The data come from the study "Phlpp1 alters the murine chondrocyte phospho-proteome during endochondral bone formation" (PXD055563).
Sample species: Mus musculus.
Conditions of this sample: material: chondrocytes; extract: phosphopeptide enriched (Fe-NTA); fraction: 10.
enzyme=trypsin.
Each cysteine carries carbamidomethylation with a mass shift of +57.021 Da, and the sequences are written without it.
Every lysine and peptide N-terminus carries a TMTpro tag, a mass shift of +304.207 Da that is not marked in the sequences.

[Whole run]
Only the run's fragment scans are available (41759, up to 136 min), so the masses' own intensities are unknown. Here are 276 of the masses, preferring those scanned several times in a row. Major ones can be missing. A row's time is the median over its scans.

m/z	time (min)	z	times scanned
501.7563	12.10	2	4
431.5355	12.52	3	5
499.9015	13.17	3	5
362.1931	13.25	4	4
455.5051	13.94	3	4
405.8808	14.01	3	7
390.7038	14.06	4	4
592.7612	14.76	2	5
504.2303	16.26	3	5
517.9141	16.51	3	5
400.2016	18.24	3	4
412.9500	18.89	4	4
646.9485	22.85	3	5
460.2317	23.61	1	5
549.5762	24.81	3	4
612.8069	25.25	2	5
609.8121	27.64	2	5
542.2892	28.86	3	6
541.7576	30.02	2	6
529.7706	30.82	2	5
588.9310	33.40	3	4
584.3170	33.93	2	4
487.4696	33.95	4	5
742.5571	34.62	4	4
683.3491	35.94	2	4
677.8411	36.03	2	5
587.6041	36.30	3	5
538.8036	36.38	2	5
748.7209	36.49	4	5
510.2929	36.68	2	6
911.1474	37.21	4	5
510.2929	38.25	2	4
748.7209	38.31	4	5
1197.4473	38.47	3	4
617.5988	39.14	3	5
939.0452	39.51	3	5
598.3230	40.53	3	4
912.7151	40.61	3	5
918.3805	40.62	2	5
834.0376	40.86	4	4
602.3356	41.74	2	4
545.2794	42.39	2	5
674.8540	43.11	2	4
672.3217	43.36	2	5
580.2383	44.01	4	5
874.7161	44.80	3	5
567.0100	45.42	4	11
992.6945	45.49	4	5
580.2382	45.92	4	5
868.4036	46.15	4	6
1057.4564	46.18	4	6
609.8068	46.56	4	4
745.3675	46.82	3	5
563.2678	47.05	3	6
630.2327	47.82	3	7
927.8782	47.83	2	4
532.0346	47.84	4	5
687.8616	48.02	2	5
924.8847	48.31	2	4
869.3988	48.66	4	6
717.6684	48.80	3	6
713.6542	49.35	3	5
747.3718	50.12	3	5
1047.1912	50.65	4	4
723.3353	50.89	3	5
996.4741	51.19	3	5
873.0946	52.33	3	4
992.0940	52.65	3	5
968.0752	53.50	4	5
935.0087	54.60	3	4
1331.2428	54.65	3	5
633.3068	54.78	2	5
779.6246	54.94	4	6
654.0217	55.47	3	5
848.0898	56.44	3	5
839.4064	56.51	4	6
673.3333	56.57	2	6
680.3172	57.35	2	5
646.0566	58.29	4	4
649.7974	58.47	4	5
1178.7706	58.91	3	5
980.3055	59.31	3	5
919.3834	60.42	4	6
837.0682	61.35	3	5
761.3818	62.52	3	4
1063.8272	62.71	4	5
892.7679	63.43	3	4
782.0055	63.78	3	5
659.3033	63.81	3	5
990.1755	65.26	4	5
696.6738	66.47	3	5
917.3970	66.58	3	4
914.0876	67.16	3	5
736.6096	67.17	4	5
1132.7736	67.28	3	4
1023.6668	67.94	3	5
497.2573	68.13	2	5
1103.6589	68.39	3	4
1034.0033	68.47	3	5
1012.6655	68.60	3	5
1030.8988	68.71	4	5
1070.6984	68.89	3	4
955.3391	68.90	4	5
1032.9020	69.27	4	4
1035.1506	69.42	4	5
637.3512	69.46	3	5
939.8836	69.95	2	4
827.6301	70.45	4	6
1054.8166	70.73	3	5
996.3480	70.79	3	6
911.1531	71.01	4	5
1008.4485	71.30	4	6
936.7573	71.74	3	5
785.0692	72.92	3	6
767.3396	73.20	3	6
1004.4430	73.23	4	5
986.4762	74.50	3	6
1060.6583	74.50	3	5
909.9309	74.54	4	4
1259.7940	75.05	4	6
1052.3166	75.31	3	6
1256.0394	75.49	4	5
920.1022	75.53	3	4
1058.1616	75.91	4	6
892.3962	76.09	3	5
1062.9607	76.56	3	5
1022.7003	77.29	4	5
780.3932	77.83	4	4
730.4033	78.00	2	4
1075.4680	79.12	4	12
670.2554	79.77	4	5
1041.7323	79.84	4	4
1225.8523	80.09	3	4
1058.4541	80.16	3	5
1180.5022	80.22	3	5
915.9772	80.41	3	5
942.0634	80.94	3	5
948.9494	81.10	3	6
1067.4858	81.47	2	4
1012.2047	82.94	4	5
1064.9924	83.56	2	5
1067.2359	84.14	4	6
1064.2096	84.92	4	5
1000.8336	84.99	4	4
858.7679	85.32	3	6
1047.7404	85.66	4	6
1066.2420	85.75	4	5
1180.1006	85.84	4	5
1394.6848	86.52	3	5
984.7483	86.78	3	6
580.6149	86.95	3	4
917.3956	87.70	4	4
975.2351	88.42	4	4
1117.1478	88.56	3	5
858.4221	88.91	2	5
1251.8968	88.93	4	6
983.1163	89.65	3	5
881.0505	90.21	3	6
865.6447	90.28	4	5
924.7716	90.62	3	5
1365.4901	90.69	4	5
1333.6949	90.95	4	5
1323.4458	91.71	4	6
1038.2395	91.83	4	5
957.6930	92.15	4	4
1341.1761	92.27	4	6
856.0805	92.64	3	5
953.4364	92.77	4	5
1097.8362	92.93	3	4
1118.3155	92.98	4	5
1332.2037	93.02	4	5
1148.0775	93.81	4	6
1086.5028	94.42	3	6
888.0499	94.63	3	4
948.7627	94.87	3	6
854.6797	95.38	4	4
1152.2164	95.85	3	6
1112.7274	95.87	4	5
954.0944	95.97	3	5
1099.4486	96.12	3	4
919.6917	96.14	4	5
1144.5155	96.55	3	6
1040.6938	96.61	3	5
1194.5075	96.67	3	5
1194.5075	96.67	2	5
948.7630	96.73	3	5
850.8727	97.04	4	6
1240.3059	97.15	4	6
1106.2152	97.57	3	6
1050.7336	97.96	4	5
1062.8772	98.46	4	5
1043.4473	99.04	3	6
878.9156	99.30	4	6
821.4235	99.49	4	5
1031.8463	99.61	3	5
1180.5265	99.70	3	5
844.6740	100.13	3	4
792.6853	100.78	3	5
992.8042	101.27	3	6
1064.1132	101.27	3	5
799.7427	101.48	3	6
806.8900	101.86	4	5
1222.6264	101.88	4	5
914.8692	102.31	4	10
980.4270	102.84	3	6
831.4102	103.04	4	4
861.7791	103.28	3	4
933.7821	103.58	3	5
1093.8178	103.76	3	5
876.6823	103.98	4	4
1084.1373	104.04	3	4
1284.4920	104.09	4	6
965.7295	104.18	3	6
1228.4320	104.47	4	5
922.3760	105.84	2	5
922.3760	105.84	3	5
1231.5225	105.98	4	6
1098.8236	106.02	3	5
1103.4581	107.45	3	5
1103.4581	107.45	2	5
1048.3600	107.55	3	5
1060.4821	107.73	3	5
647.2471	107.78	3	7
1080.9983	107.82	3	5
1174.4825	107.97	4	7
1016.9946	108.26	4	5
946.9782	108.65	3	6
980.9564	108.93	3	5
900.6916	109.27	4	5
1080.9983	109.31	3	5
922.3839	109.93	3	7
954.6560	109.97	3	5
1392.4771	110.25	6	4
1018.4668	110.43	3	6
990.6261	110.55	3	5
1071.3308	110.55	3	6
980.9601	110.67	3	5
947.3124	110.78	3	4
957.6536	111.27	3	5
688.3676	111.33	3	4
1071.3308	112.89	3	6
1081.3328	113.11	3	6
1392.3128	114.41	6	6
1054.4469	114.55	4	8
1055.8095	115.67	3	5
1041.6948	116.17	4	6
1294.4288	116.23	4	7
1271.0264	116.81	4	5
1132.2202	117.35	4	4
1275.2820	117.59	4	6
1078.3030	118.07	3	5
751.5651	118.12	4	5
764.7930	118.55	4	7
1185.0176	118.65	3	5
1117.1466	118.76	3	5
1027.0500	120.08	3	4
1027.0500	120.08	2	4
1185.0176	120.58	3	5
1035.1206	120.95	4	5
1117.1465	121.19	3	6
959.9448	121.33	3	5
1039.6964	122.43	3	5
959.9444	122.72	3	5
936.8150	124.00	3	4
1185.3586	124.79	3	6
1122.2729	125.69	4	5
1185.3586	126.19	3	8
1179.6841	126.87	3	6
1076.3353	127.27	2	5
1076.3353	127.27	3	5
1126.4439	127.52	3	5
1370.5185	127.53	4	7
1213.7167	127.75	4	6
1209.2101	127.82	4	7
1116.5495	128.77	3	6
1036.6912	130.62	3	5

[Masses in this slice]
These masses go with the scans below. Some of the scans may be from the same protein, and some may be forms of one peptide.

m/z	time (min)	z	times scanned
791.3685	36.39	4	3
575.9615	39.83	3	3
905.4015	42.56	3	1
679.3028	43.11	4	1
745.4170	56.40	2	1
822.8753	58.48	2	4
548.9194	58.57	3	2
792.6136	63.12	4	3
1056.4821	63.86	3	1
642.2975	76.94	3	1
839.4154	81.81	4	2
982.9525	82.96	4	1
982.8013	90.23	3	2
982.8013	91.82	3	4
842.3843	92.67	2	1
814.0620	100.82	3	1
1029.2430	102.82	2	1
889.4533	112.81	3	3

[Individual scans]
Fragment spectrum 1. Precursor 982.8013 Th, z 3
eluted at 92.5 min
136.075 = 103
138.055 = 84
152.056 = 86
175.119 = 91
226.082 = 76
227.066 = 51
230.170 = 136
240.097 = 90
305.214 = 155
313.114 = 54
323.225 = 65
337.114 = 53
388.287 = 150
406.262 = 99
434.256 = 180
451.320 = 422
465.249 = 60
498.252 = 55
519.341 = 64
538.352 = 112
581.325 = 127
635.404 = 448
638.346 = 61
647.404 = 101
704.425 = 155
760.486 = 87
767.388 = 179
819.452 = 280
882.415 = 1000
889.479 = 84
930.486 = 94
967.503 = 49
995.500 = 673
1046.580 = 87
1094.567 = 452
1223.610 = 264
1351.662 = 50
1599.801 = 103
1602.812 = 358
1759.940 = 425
Identified fragments:
  451.32 y1
  538.35 y2
  635.40 y3
  434.26 b1
  581.33 b2
  638.35 b3
  767.39 b4
  882.42 b5
  995.50 b6
  1094.57 b7
  1223.61 b8
  1351.66 b9
  704.43 y4-H3PO4
  819.45 y5-H3PO4
  1046.58 y7-H3PO4
  406.26 a1
  967.50 a6
  136.08 Imm-Y
  305.21 whole tag
Possible identities:
#1 EFGEDLVEQNSSYVQDS[Phospho]PSK 99%
Protein: mRNA cap guanine-N(7) methyltransferase (Rnmt, Q9D0L8)

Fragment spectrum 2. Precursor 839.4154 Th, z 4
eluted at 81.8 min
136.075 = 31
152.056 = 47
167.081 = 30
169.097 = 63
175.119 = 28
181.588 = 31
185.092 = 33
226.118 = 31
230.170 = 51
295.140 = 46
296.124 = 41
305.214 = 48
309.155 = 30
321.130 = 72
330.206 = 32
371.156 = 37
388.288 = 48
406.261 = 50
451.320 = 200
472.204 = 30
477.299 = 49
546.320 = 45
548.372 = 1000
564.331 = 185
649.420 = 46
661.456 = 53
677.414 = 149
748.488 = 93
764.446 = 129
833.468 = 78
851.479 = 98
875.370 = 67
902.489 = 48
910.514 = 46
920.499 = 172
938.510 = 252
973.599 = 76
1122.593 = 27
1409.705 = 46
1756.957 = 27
Identified fragments:
  451.32 y1
  548.37 y2
  661.46 y3
  748.49 y4
  973.60 y6
  406.26 b1
  477.30 b2
  564.33 b3
  677.41 b4
  764.45 b5
  851.48 b6
  938.51 b7
  1122.59 b9
  1409.71 b12
  546.32 b3-H2O
  833.47 b6-H2O
  920.50 b7-H2O
  649.42 a4
  910.51 a7
  167.08 int. SP-H2O
  169.10 int. PA
  185.09 int. SP
  226.12 int. PQ
  371.16 int. PSEG
  472.20 int. PSEGT
  136.08 Imm-Y
  305.21 whole tag
Possible identities:
#1 TASISSSPSEGTPAVGSYGCT[Phospho]PQSLPK 60%
#2 TASISSSPSEGTPAVGS[Phospho]YGCTPQSLPK 30%
Protein: La-related protein 1 (Larp1, Q6ZQ58)

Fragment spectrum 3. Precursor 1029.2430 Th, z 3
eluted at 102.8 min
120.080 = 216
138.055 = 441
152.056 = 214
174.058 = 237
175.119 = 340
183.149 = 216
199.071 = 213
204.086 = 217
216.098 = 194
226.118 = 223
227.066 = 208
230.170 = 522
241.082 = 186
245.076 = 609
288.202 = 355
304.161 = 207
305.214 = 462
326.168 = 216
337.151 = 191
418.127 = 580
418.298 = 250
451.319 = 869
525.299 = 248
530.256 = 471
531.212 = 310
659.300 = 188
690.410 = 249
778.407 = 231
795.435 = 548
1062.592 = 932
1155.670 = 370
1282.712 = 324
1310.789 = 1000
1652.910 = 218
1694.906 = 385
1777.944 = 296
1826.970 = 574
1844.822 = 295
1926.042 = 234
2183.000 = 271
Identified fragments: none made
Possible identities: none found

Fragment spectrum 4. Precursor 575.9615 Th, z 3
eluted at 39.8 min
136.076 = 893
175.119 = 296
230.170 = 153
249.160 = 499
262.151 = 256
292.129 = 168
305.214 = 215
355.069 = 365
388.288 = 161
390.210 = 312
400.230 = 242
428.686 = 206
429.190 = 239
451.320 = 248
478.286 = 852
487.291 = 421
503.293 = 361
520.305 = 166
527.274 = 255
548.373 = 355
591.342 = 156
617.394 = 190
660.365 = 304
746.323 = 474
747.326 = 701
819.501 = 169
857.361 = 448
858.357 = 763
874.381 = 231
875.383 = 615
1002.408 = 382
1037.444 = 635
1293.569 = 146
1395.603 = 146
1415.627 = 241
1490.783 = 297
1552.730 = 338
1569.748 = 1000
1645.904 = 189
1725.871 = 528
Identified fragments:
  451.32 y1
  819.50 y4
  1725.87 parent
  136.08 Imm-Y
  305.21 whole tag
Possible identities:
#1 TEY[Phospho]EPDRK 75%
#2 T[Phospho]EYEPDRK 10%
Protein: Neuronal vesicle trafficking-associated protein 1 (Nsg1, Q62092)

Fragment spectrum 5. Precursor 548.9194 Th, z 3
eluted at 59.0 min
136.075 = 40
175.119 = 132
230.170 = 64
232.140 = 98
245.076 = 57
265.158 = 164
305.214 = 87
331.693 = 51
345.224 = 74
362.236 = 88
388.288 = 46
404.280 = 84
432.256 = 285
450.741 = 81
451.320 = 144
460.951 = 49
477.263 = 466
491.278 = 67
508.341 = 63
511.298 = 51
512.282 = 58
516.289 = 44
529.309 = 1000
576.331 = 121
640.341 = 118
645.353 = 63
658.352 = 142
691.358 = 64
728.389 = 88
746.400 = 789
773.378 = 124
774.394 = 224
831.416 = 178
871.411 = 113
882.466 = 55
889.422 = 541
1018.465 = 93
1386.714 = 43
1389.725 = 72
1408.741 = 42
Identified fragments:
  175.12 y1
  232.14 y2
  345.22 y3
  432.26 y4
  529.31 y5
  265.16 y5 2+
  658.35 y6
  773.38 y7
  362.24 b1
  477.26 b2
  576.33 b3
  511.30 y5-H2O
  512.28 y5-NH3
  640.34 y6-H2O
  645.35 b4-H3PO4
  774.39 b5-H3PO4
  889.42 b6-H3PO4
  1018.47 b7-H3PO4
  245.08 int. ED
  305.21 whole tag
Possible identities:
#1 GDVS[Phospho]EDEPSLGR 99%
Protein: mRNA cap guanine-N(7) methyltransferase (Rnmt, Q9D0L8)

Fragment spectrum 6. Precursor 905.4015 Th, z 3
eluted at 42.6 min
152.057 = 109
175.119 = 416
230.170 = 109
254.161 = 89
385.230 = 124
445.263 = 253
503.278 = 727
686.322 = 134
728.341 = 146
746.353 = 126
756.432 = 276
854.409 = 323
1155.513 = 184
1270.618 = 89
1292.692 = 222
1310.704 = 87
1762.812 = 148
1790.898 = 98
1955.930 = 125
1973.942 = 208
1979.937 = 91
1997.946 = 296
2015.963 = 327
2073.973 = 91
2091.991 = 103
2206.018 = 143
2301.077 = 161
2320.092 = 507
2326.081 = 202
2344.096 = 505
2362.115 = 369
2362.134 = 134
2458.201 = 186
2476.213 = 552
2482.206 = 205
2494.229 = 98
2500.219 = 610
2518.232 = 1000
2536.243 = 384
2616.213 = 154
Identified fragments:
  175.12 y1
  445.26 y4
  746.35 y7
  854.41 b4
  728.34 y7-H2O
  1155.51 y12-H3PO4
  1762.81 y19-H3PO4
  2015.96 y21-H3PO4
  503.28 b2-H3PO4
  756.43 b4-H3PO4
  1292.69 b10-H3PO4
Possible identities:
#1 ES[Phospho]PRPPAAAEAPAGS[Phospho]DGEDGGRR 90%
Protein: La-related protein 1 (Larp1, Q6ZQ58)

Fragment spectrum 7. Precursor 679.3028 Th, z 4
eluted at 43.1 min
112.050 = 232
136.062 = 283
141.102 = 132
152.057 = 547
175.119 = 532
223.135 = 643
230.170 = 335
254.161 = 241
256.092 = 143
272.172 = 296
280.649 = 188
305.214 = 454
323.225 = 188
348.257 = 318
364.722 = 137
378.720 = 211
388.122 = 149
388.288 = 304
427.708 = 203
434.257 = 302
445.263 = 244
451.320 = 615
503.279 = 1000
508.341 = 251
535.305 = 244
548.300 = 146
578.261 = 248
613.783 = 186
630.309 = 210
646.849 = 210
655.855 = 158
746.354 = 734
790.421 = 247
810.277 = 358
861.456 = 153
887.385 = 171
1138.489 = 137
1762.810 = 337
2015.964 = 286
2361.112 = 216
Same neutral mass as scan 6, at another charge. Shared peaks include that scan's y1, y4 and y7.
Identified fragments:
  175.12 y1
  445.26 y4
  223.14 y4 2+
  280.65 y5 2+
  746.35 y7
  434.26 b1
  427.71 b4 2+
  578.26 y12-H3PO4 2+
  613.78 y13-H3PO4 2+
  1762.81 y19-H3PO4
  2015.96 y21-H3PO4
  503.28 b2-H3PO4
  378.72 b4-H3PO4 2+
  646.85 b10-H3PO4 2+
  254.16 int. PR
  305.21 whole tag
Possible identities:
#1 ES[Phospho]PRPPAAAEAPAGS[Phospho]DGEDGGRR 90%
Protein: La-related protein 1 (Larp1, Q6ZQ58)

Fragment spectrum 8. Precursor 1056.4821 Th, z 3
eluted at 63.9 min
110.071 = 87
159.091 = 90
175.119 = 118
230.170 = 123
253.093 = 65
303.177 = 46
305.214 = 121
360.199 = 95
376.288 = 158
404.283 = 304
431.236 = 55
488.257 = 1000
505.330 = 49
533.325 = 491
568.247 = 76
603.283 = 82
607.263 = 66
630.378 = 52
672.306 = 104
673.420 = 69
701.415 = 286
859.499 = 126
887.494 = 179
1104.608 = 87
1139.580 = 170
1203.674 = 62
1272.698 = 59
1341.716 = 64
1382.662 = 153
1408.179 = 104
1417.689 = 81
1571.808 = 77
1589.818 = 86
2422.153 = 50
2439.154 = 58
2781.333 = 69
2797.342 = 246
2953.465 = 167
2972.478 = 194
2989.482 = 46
Identified fragments:
  175.12 y1
  303.18 y3
  360.20 y4
  431.24 y5
  488.26 y6
  603.28 y7
  404.28 b1
  533.33 b2
  630.38 b3
  701.42 b4
  887.49 b5
  1139.58 b7
  1382.66 b9
  672.31 y8-H3PO4
  1104.61 y9-H3PO4
  1203.67 y10-H3PO4
  376.29 a1
  505.33 a2
  673.42 a4
  859.50 a5
  253.09 int. HD
  607.26 int. PAWHD
  110.07 Imm-H
  159.09 Imm-W
  305.21 whole tag
Possible identities:
#1 VEPAWHDQDETSS[Phospho]VKS[Phospho]DGAGGAR 45%
#2 VEPAWHDQDETS[Phospho]SVKS[Phospho]DGAGGAR 30%
#3 VEPAWHDQDET[Phospho]SSVKS[Phospho]DGAGGAR 25%
Protein: La-related protein 1 (Larp1, Q6ZQ58)

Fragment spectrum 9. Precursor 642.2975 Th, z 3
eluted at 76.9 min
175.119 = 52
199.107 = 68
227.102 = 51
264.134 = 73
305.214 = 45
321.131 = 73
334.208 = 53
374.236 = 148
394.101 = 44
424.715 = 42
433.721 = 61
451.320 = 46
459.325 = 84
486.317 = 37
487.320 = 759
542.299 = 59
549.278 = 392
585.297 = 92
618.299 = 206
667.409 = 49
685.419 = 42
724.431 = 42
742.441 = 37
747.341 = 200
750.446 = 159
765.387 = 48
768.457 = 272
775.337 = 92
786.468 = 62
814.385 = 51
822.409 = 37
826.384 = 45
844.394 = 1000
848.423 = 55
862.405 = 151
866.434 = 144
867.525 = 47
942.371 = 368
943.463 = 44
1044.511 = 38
Identified fragments:
  175.12 y1
  549.28 y4
  942.37 y7
  585.30 b2
  618.30 y5-H3PO4
  747.34 y6-H3PO4
  844.39 y7-H3PO4
  943.46 y8-H3PO4
  1044.51 y9-H3PO4
  487.32 b2-H3PO4
  685.42 b4-H3PO4
  765.39 b4-H2O
  786.47 b5-H3PO4
  866.43 b5-H2O
  199.11 int. PT
  227.10 int. PE
  394.10 int. PES[Phospho]
  305.21 whole tag
Possible identities:
#1 S[Phospho]LPTTVPES[Phospho]PNYR 99%
Protein: La-related protein 1 (Larp1, Q6ZQ58)

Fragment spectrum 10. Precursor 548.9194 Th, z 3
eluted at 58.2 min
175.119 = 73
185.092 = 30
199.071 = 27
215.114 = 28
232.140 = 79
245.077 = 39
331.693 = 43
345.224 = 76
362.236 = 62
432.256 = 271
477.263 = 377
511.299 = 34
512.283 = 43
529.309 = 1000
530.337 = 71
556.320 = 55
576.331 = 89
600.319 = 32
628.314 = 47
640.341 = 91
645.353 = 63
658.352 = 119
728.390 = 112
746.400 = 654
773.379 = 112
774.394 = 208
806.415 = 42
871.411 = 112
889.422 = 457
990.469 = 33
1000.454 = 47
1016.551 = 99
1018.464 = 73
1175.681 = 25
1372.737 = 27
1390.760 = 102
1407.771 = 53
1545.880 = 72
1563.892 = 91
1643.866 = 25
Same precursor as scan 5. Recurring here: scan 5's b3, y1, y2, y3, y4, y5, y6 and y7.
Identified fragments:
  175.12 y1
  232.14 y2
  345.22 y3
  432.26 y4
  529.31 y5
  658.35 y6
  773.38 y7
  362.24 b1
  477.26 b2
  576.33 b3
  215.11 y2-NH3
  511.30 y5-H2O
  512.28 y5-NH3
  640.34 y6-H2O
  645.35 b4-H3PO4
  774.39 b5-H3PO4
  889.42 b6-H3PO4
  1018.46 b7-H3PO4
  185.09 int. PS
  245.08 int. ED
Possible identities:
#1 GDVS[Phospho]EDEPSLGR 99%
Protein: mRNA cap guanine-N(7) methyltransferase (Rnmt, Q9D0L8)

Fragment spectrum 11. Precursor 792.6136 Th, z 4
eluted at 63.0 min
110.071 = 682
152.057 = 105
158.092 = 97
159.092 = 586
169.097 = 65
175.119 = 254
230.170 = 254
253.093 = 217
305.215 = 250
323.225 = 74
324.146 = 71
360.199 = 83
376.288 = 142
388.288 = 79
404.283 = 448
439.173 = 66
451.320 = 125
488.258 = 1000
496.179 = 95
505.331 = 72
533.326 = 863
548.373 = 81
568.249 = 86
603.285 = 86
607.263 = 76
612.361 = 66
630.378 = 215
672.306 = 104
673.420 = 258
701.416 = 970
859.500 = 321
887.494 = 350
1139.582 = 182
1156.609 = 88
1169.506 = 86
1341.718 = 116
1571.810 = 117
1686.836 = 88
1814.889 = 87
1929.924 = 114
Identified fragments:
  175.12 y1
  360.20 y4
  488.26 y6
  603.29 y7
  404.28 b1
  533.33 b2
  630.38 b3
  701.42 b4
  887.49 b5
  1139.58 b7
  158.09 y1-NH3
  672.31 y8-H3PO4
  376.29 a1
  505.33 a2
  673.42 a4
  859.50 a5
  169.10 int. PA
  253.09 int. HD
  324.15 int. WH
  439.17 int. WHD
  496.18 int. HDQD
  607.26 int. PAWHD
  110.07 Imm-H
  159.09 Imm-W
  305.22 whole tag
Possible identities:
#1 VEPAWHDQDETS[Phospho]SVKS[Phospho]DGAGGAR 35%
#2 VEPAWHDQDETSS[Phospho]VKS[Phospho]DGAGGAR 30%
#3 VEPAWHDQDET[Phospho]SSVKS[Phospho]DGAGGAR 20%
#4 VEPAWHDQDETS[Phospho]S[Phospho]VKSDGAGGAR 5%
Protein: La-related protein 1 (Larp1, Q6ZQ58)

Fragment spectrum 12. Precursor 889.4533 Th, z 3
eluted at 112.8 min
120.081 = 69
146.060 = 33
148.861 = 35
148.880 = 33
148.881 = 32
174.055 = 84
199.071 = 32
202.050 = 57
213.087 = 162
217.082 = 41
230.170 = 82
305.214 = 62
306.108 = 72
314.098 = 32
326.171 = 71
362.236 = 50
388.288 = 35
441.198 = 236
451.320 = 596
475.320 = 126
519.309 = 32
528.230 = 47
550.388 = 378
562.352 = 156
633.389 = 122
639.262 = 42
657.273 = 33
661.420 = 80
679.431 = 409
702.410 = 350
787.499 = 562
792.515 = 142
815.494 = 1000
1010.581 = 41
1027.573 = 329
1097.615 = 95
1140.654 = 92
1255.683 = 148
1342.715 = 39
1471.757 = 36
Identified fragments: none made
Possible identities: unknown

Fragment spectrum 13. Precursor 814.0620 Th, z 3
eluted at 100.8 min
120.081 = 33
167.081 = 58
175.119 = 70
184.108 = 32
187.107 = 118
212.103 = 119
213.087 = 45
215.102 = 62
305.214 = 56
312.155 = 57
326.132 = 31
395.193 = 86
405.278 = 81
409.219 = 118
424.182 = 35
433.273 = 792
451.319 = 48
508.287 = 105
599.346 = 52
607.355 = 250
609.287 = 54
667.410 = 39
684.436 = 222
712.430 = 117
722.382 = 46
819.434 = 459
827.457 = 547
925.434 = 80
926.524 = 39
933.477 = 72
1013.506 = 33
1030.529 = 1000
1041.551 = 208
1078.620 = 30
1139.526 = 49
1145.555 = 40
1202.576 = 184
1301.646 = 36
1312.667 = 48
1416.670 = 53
Identified fragments:
  175.12 y1
  409.22 y3
  508.29 y4
  607.36 y5
  722.38 y6
  819.43 y7
  933.48 y8
  1030.53 y9
  1145.56 y10
  1202.58 y11
  1301.65 y12
  1416.67 y13
  433.27 b1
  925.43 b5
  1139.53 b7
  1013.51 y9-NH3
  599.35 b3-H3PO4
  712.43 b4-H3PO4
  827.46 b5-H3PO4
  926.52 b6-H3PO4
  1041.55 b7-H3PO4
  1312.67 b10-H3PO4
  405.28 a1
  184.11 int. PN-CO
  187.11 int. VS
  212.10 int. PN
  213.09 int. DP
  215.10 int. DV
  312.16 int. PDV
  424.18 int. DPNP
  120.08 Imm-F
  305.21 whole tag
Possible identities:
#1 QPS[Phospho]LDVDVGDPNPDVVSFR 99%
Protein: Dual specificity calcium/calmodulin-dependent 3',5'-cyclic nucleotide phosphodiesterase 1B (Pde1b, Q01065)

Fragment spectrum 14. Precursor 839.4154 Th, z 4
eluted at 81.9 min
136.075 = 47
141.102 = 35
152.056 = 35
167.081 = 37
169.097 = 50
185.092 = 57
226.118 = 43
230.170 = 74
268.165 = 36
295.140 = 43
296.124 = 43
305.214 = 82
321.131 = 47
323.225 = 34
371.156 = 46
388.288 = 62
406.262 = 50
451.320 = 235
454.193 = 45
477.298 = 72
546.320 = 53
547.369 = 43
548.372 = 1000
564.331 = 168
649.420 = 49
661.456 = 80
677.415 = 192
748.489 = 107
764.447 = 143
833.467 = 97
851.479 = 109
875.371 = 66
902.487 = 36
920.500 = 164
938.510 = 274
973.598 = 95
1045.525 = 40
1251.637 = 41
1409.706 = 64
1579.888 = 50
Identified fragments:
  451.32 y1
  548.37 y2
  661.46 y3
  748.49 y4
  973.60 y6
  406.26 b1
  477.30 b2
  564.33 b3
  677.42 b4
  764.45 b5
  851.48 b6
  938.51 b7
  1251.64 b10
  1409.71 b12
  546.32 b3-H2O
  833.47 b6-H2O
  920.50 b7-H2O
  649.42 a4
  141.10 int. PA-CO
  167.08 int. SP-H2O
  169.10 int. PA
  185.09 int. SP
  226.12 int. PQ
  268.17 int. PAV
  371.16 int. PSEG
  136.08 Imm-Y
  305.21 whole tag
Possible identities:
#1 TASISSSPSEGTPAVGSYGCT[Phospho]PQSLPK 60%
#2 TASISSSPSEGTPAVGS[Phospho]YGCTPQSLPK 30%
#3 TASISSSPSEGTPAVGSY[Phospho]GCTPQSLPK 5%
Protein: La-related protein 1 (Larp1, Q6ZQ58)

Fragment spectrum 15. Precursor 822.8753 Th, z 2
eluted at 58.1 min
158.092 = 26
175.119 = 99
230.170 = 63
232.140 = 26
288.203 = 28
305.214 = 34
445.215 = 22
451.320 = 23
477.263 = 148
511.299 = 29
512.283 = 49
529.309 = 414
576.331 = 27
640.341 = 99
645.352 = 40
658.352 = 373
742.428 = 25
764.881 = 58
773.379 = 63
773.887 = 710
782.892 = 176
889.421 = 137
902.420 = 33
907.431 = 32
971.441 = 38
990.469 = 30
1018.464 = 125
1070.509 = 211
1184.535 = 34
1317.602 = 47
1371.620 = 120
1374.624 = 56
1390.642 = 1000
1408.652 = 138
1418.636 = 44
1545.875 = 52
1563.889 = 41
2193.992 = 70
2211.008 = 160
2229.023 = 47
The same neutral mass as scan 5, at another charge. The peaks in common include that scan's b2, b3, y1, y2, y5, y6 and y7.
Identified fragments:
  175.12 y1
  232.14 y2
  529.31 y5
  658.35 y6
  773.38 y7
  902.42 y8
  477.26 b2
  576.33 b3
  158.09 y1-NH3
  511.30 y5-H2O
  512.28 y5-NH3
  640.34 y6-H2O
  971.44 y9-H3PO4
  1070.51 y10-H3PO4
  645.35 b4-H3PO4
  889.42 b6-H3PO4
  1018.46 b7-H3PO4
  773.89 parent-H3PO4 2+
  305.21 whole tag
Possible identities:
#1 GDVS[Phospho]EDEPSLGR 99%
Protein: mRNA cap guanine-N(7) methyltransferase (Rnmt, Q9D0L8)

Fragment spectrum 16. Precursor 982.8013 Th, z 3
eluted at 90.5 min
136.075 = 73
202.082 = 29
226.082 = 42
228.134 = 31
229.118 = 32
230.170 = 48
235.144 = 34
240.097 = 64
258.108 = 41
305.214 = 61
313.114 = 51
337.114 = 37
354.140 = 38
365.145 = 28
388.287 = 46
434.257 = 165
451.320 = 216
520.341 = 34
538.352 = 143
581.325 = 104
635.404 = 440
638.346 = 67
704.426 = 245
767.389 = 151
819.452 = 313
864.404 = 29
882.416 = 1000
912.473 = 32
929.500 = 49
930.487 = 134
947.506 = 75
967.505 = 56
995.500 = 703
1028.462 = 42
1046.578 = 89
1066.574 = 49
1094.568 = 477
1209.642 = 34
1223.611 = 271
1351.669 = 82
The same precursor as scan 1, but 2 min earlier. The peaks in common include that scan's b5, b6, b7, b8, b9, y1, y2 and y3.
Identified fragments:
  451.32 y1
  538.35 y2
  635.40 y3
  434.26 b1
  581.33 b2
  638.35 b3
  767.39 b4
  882.42 b5
  995.50 b6
  1094.57 b7
  1223.61 b8
  1351.67 b9
  520.34 y2-H2O
  704.43 y4-H3PO4
  819.45 y5-H3PO4
  947.51 y6-H3PO4
  1028.46 y6-NH3
  1046.58 y7-H3PO4
  1209.64 y8-H3PO4
  864.40 b5-H2O
  967.51 a6
  1066.57 a7
  202.08 int. NS
  228.13 int. VQ
  229.12 int. DL
  240.10 int. EQ-H2O
  258.11 int. EQ
  136.08 Imm-Y
  305.21 whole tag
Possible identities:
#1 EFGEDLVEQNSSYVQDS[Phospho]PSK 99%
Protein: mRNA cap guanine-N(7) methyltransferase (Rnmt, Q9D0L8)

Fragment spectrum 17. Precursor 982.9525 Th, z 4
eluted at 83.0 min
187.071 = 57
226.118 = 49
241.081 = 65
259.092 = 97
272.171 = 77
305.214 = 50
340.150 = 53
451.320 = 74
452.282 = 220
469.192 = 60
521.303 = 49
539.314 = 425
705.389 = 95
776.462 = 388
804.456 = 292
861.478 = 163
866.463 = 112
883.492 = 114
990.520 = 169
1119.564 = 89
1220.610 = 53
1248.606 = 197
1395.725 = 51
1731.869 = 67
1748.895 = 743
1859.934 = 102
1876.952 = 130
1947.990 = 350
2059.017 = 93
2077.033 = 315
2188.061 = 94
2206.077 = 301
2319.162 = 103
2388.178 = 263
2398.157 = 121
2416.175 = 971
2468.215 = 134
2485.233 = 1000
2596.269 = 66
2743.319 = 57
Identified fragments:
  272.17 y2
  883.49 y7
  1395.73 y11
  1748.90 y14
  1876.95 y15
  1947.99 y16
  2077.03 y17
  2206.08 y18
  2319.16 y19
  452.28 b1
  539.31 b2
  866.46 y7-NH3
  1731.87 y14-NH3
  1859.93 y15-NH3
  2059.02 y17-H2O
  2188.06 y18-H2O
  2388.18 y20-H3PO4
  2485.23 y21-H3PO4
  2743.32 y23-H3PO4
  521.30 b2-H2O
  705.39 b4-H3PO4
  804.46 b5-H3PO4
  861.48 b6-H3PO4
  990.52 b7-H3PO4
  1119.56 b8-H3PO4
  1248.61 b9-H3PO4
  187.07 int. GE
  226.12 int. QP
  241.08 int. EE-H2O
  259.09 int. EE
  305.21 whole tag
Possible identities:
#1 FSPS[Phospho]VGEEEPS[Phospho]LEEAQPQQQQQQPMNIRPR 95%
Protein: Nik-related protein kinase (Nrk, Q9R0G8)

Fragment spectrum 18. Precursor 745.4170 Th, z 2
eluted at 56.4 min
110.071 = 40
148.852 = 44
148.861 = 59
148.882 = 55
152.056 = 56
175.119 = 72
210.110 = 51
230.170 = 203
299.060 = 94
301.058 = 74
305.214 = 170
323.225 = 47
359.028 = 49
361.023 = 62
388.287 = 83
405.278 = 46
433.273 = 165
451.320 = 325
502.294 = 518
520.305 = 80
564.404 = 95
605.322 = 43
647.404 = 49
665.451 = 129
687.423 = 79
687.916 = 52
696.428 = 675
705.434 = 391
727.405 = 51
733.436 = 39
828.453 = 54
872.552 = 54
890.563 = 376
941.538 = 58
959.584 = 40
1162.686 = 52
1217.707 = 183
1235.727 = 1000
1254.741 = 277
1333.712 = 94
Identified fragments:
  451.32 y1
  564.40 y2
  665.45 y3
  890.56 y5
  433.27 b1
  872.55 y5-H2O
  959.58 y6-H3PO4
  502.29 b2-H3PO4
  727.41 b4-H3PO4
  828.45 b5-H3PO4
  941.54 b6-H3PO4
  405.28 a1
  696.43 parent-H3PO4 2+
  305.21 whole tag
Possible identities:
#1 QS[Phospho]PQTLK 99%
Protein: Serine/threonine-protein kinase VRK3 (Vrk3, Q8K3G5)

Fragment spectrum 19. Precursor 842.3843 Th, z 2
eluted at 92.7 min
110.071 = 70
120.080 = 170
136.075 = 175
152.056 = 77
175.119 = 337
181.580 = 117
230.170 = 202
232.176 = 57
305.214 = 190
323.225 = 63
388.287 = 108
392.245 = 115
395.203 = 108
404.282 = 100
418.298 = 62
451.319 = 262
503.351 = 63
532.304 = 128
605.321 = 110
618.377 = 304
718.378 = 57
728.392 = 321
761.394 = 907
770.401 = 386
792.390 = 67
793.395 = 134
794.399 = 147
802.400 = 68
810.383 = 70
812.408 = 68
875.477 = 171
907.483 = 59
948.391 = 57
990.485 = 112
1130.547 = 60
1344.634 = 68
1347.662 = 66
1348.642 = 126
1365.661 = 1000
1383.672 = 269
Identified fragments:
  175.12 y1
  792.39 y6
  392.25 b1
  728.39 y6-CH4SO
  990.49 y8-CH4SO
  532.30 b3-H3PO4
  794.40 b5-H3PO4
  907.48 b6-H3PO4
  793.40 parent-H3PO4 2+
  810.38 parent-CH4SO 2+
  120.08 Imm-F
  305.21 whole tag
Possible identities:
#1 SGT[Phospho]FDLLEM[Oxidation]DR 95%
Protein: 4'-phosphopantetheine phosphatase (Pank4, Q80YV4)

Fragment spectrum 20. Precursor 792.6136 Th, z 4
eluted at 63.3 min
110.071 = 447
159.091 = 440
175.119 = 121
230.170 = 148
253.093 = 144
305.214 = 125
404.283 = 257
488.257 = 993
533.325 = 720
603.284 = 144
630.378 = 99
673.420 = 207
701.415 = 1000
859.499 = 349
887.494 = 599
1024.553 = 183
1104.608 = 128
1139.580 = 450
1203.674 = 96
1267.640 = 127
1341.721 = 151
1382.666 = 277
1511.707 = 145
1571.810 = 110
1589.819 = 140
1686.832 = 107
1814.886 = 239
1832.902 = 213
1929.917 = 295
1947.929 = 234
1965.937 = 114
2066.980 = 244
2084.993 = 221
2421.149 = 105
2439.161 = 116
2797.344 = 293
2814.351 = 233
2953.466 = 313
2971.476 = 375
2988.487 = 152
Identified fragments:
  175.12 y1
  488.26 y6
  603.28 y7
  404.28 b1
  533.33 b2
  630.38 b3
  701.42 b4
  887.49 b5
  1024.55 b6
  1139.58 b7
  1267.64 b8
  1382.67 b9
  1511.71 b10
  1104.61 y9-H3PO4
  1203.67 y10-H3PO4
  673.42 a4
  859.50 a5
  253.09 int. HD
  110.07 Imm-H
  159.09 Imm-W
  305.21 whole tag
Possible identities:
#1 VEPAWHDQDETS[Phospho]SVKS[Phospho]DGAGGAR 45%
#2 VEPAWHDQDETSS[Phospho]VKS[Phospho]DGAGGAR 40%
#3 VEPAWHDQDET[Phospho]SSVKS[Phospho]DGAGGAR 10%
Protein: La-related protein 1 (Larp1, Q6ZQ58)

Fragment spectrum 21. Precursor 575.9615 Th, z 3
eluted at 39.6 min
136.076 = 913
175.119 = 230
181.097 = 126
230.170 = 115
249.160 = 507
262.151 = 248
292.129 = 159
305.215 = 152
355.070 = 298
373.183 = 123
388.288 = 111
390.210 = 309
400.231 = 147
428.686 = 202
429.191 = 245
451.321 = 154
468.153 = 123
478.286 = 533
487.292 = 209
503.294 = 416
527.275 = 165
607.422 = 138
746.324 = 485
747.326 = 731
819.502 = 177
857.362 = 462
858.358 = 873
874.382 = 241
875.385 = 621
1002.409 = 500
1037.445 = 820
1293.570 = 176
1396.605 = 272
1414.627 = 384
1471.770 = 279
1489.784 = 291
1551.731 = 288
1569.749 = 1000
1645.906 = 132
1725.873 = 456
Identified fragments:
  451.32 y1
  607.42 y2
  819.50 y4
  1725.87 parent
  136.08 Imm-Y
  305.22 whole tag
Possible identities:
#1 TEY[Phospho]EPDRK 75%
#2 T[Phospho]EYEPDRK 10%
Protein: Neuronal vesicle trafficking-associated protein 1 (Nsg1, Q62092)

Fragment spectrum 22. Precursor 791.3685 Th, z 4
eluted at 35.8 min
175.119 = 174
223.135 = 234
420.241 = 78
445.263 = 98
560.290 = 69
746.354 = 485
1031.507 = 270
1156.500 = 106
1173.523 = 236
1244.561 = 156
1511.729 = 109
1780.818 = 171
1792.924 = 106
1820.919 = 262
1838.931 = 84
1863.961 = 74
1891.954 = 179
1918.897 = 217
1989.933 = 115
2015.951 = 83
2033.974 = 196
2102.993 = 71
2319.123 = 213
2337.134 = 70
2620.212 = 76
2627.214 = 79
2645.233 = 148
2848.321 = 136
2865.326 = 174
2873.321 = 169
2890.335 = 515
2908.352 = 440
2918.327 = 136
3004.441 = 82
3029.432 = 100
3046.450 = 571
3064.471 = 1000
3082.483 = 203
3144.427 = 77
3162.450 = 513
Against scan 6, the neutral mass is about 448.26 Da heavier. Shared peaks include scan 6's y1, y4 and y7.
Identified fragments:
  175.12 y1
  445.26 y4
  223.14 y4 2+
  560.29 y5
  746.35 y7
  1173.52 y12
  1244.56 y13
  1780.82 y19
  2033.97 y21
  420.24 b1
  1918.90 b15
  1989.93 b16
  1156.50 y12-NH3
  2015.95 y21-H2O
  2102.99 y22-H3PO4
  2645.23 y27-H3PO4
  1031.51 b7-H3PO4
  1820.92 b15-H3PO4
  1891.95 b16-H3PO4
  2319.12 b21-H3PO4
  2620.21 b24-H3PO4
  3162.45 parent
Possible identities:
#1 DGAERES[Phospho]PRPPAAAEAPAGSDGEDGGRR 90%
Protein: La-related protein 1 (Larp1, Q6ZQ58)

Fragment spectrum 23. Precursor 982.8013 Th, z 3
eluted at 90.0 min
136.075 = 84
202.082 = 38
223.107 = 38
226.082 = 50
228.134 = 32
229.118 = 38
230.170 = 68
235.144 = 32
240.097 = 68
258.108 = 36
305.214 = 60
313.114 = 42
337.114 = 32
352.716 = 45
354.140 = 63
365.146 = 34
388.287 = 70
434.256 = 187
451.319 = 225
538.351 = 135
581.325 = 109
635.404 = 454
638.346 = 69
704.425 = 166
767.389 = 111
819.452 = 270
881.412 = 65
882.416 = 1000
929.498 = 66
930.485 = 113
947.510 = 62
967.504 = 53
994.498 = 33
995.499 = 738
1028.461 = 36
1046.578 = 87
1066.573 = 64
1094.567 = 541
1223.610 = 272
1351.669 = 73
The same precursor as scan 1, but 3 min earlier. The peaks in common include that scan's b5, b6, b7, b8, b9, y1, y2 and y3.
Identified fragments:
  451.32 y1
  538.35 y2
  635.40 y3
  434.26 b1
  581.33 b2
  638.35 b3
  767.39 b4
  882.42 b5
  995.50 b6
  1094.57 b7
  1223.61 b8
  1351.67 b9
  704.43 y4-H3PO4
  352.72 y4-H3PO4 2+
  819.45 y5-H3PO4
  947.51 y6-H3PO4
  1028.46 y6-NH3
  1046.58 y7-H3PO4
  967.50 a6
  1066.57 a7
  202.08 int. NS
  228.13 int. VQ
  229.12 int. DL
  240.10 int. EQ-H2O
  258.11 int. EQ
  136.08 Imm-Y
  305.21 whole tag
Possible identities:
#1 EFGEDLVEQNSSYVQDS[Phospho]PSK 99%
Protein: mRNA cap guanine-N(7) methyltransferase (Rnmt, Q9D0L8)

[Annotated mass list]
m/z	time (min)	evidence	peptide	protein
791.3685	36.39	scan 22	DGAERES[Phospho]PRPPAAAEAPAGSDGEDGGRR	Larp1
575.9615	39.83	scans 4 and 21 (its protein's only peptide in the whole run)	TEY[Phospho]EPDRK (site uncertain)	Nsg1 (rests on one peptide)
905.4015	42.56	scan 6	ES[Phospho]PRPPAAAEAPAGS[Phospho]DGEDGGRR	Larp1
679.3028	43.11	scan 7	ES[Phospho]PRPPAAAEAPAGS[Phospho]DGEDGGRR	Larp1
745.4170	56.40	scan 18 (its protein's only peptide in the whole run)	QS[Phospho]PQTLK	Vrk3 (rests on one peptide)
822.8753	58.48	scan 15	GDVS[Phospho]EDEPSLGR	Rnmt
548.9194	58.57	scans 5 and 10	GDVS[Phospho]EDEPSLGR	Rnmt
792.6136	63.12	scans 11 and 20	VEPAWHDQDETS[Phospho]SVKS[Phospho]DGAGGAR (site uncertain)	Larp1
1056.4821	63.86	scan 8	VEPAWHDQDETSS[Phospho]VKS[Phospho]DGAGGAR (site uncertain)	Larp1
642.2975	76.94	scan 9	S[Phospho]LPTTVPES[Phospho]PNYR	Larp1
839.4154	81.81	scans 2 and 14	TASISSSPSEGTPAVGSYGCT[Phospho]PQSLPK (site uncertain)	Larp1
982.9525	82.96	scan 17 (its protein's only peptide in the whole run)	FSPS[Phospho]VGEEEPS[Phospho]LEEAQPQQQQQQPMNIRPR	Nrk (rests on one peptide)
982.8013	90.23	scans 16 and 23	EFGEDLVEQNSSYVQDS[Phospho]PSK	Rnmt
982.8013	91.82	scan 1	EFGEDLVEQNSSYVQDS[Phospho]PSK	Rnmt
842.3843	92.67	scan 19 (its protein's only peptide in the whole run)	SGT[Phospho]FDLLEM[Oxidation]DR	Pank4 (rests on one peptide)
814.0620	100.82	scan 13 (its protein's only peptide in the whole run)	QPS[Phospho]LDVDVGDPNPDVVSFR	Pde1b (rests on one peptide)
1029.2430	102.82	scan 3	no label	-
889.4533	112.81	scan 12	no label	-

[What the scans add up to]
- Scans 1, 5, 10, 15, 16 and 23: 2 peptides of mRNA cap guanine-N(7) methyltransferase (Rnmt, Q9D0L8). These scans cover residues 48-67 and 97-108 of its 465 residues.
- Scans 2, 6, 7, 8, 9, 11, 14, 20 and 22: 5 peptides of La-related protein 1 (Larp1, Q6ZQ58). These scans cover residues 62-89, 287-309, 743-755 and 822-848 of its 1072 residues.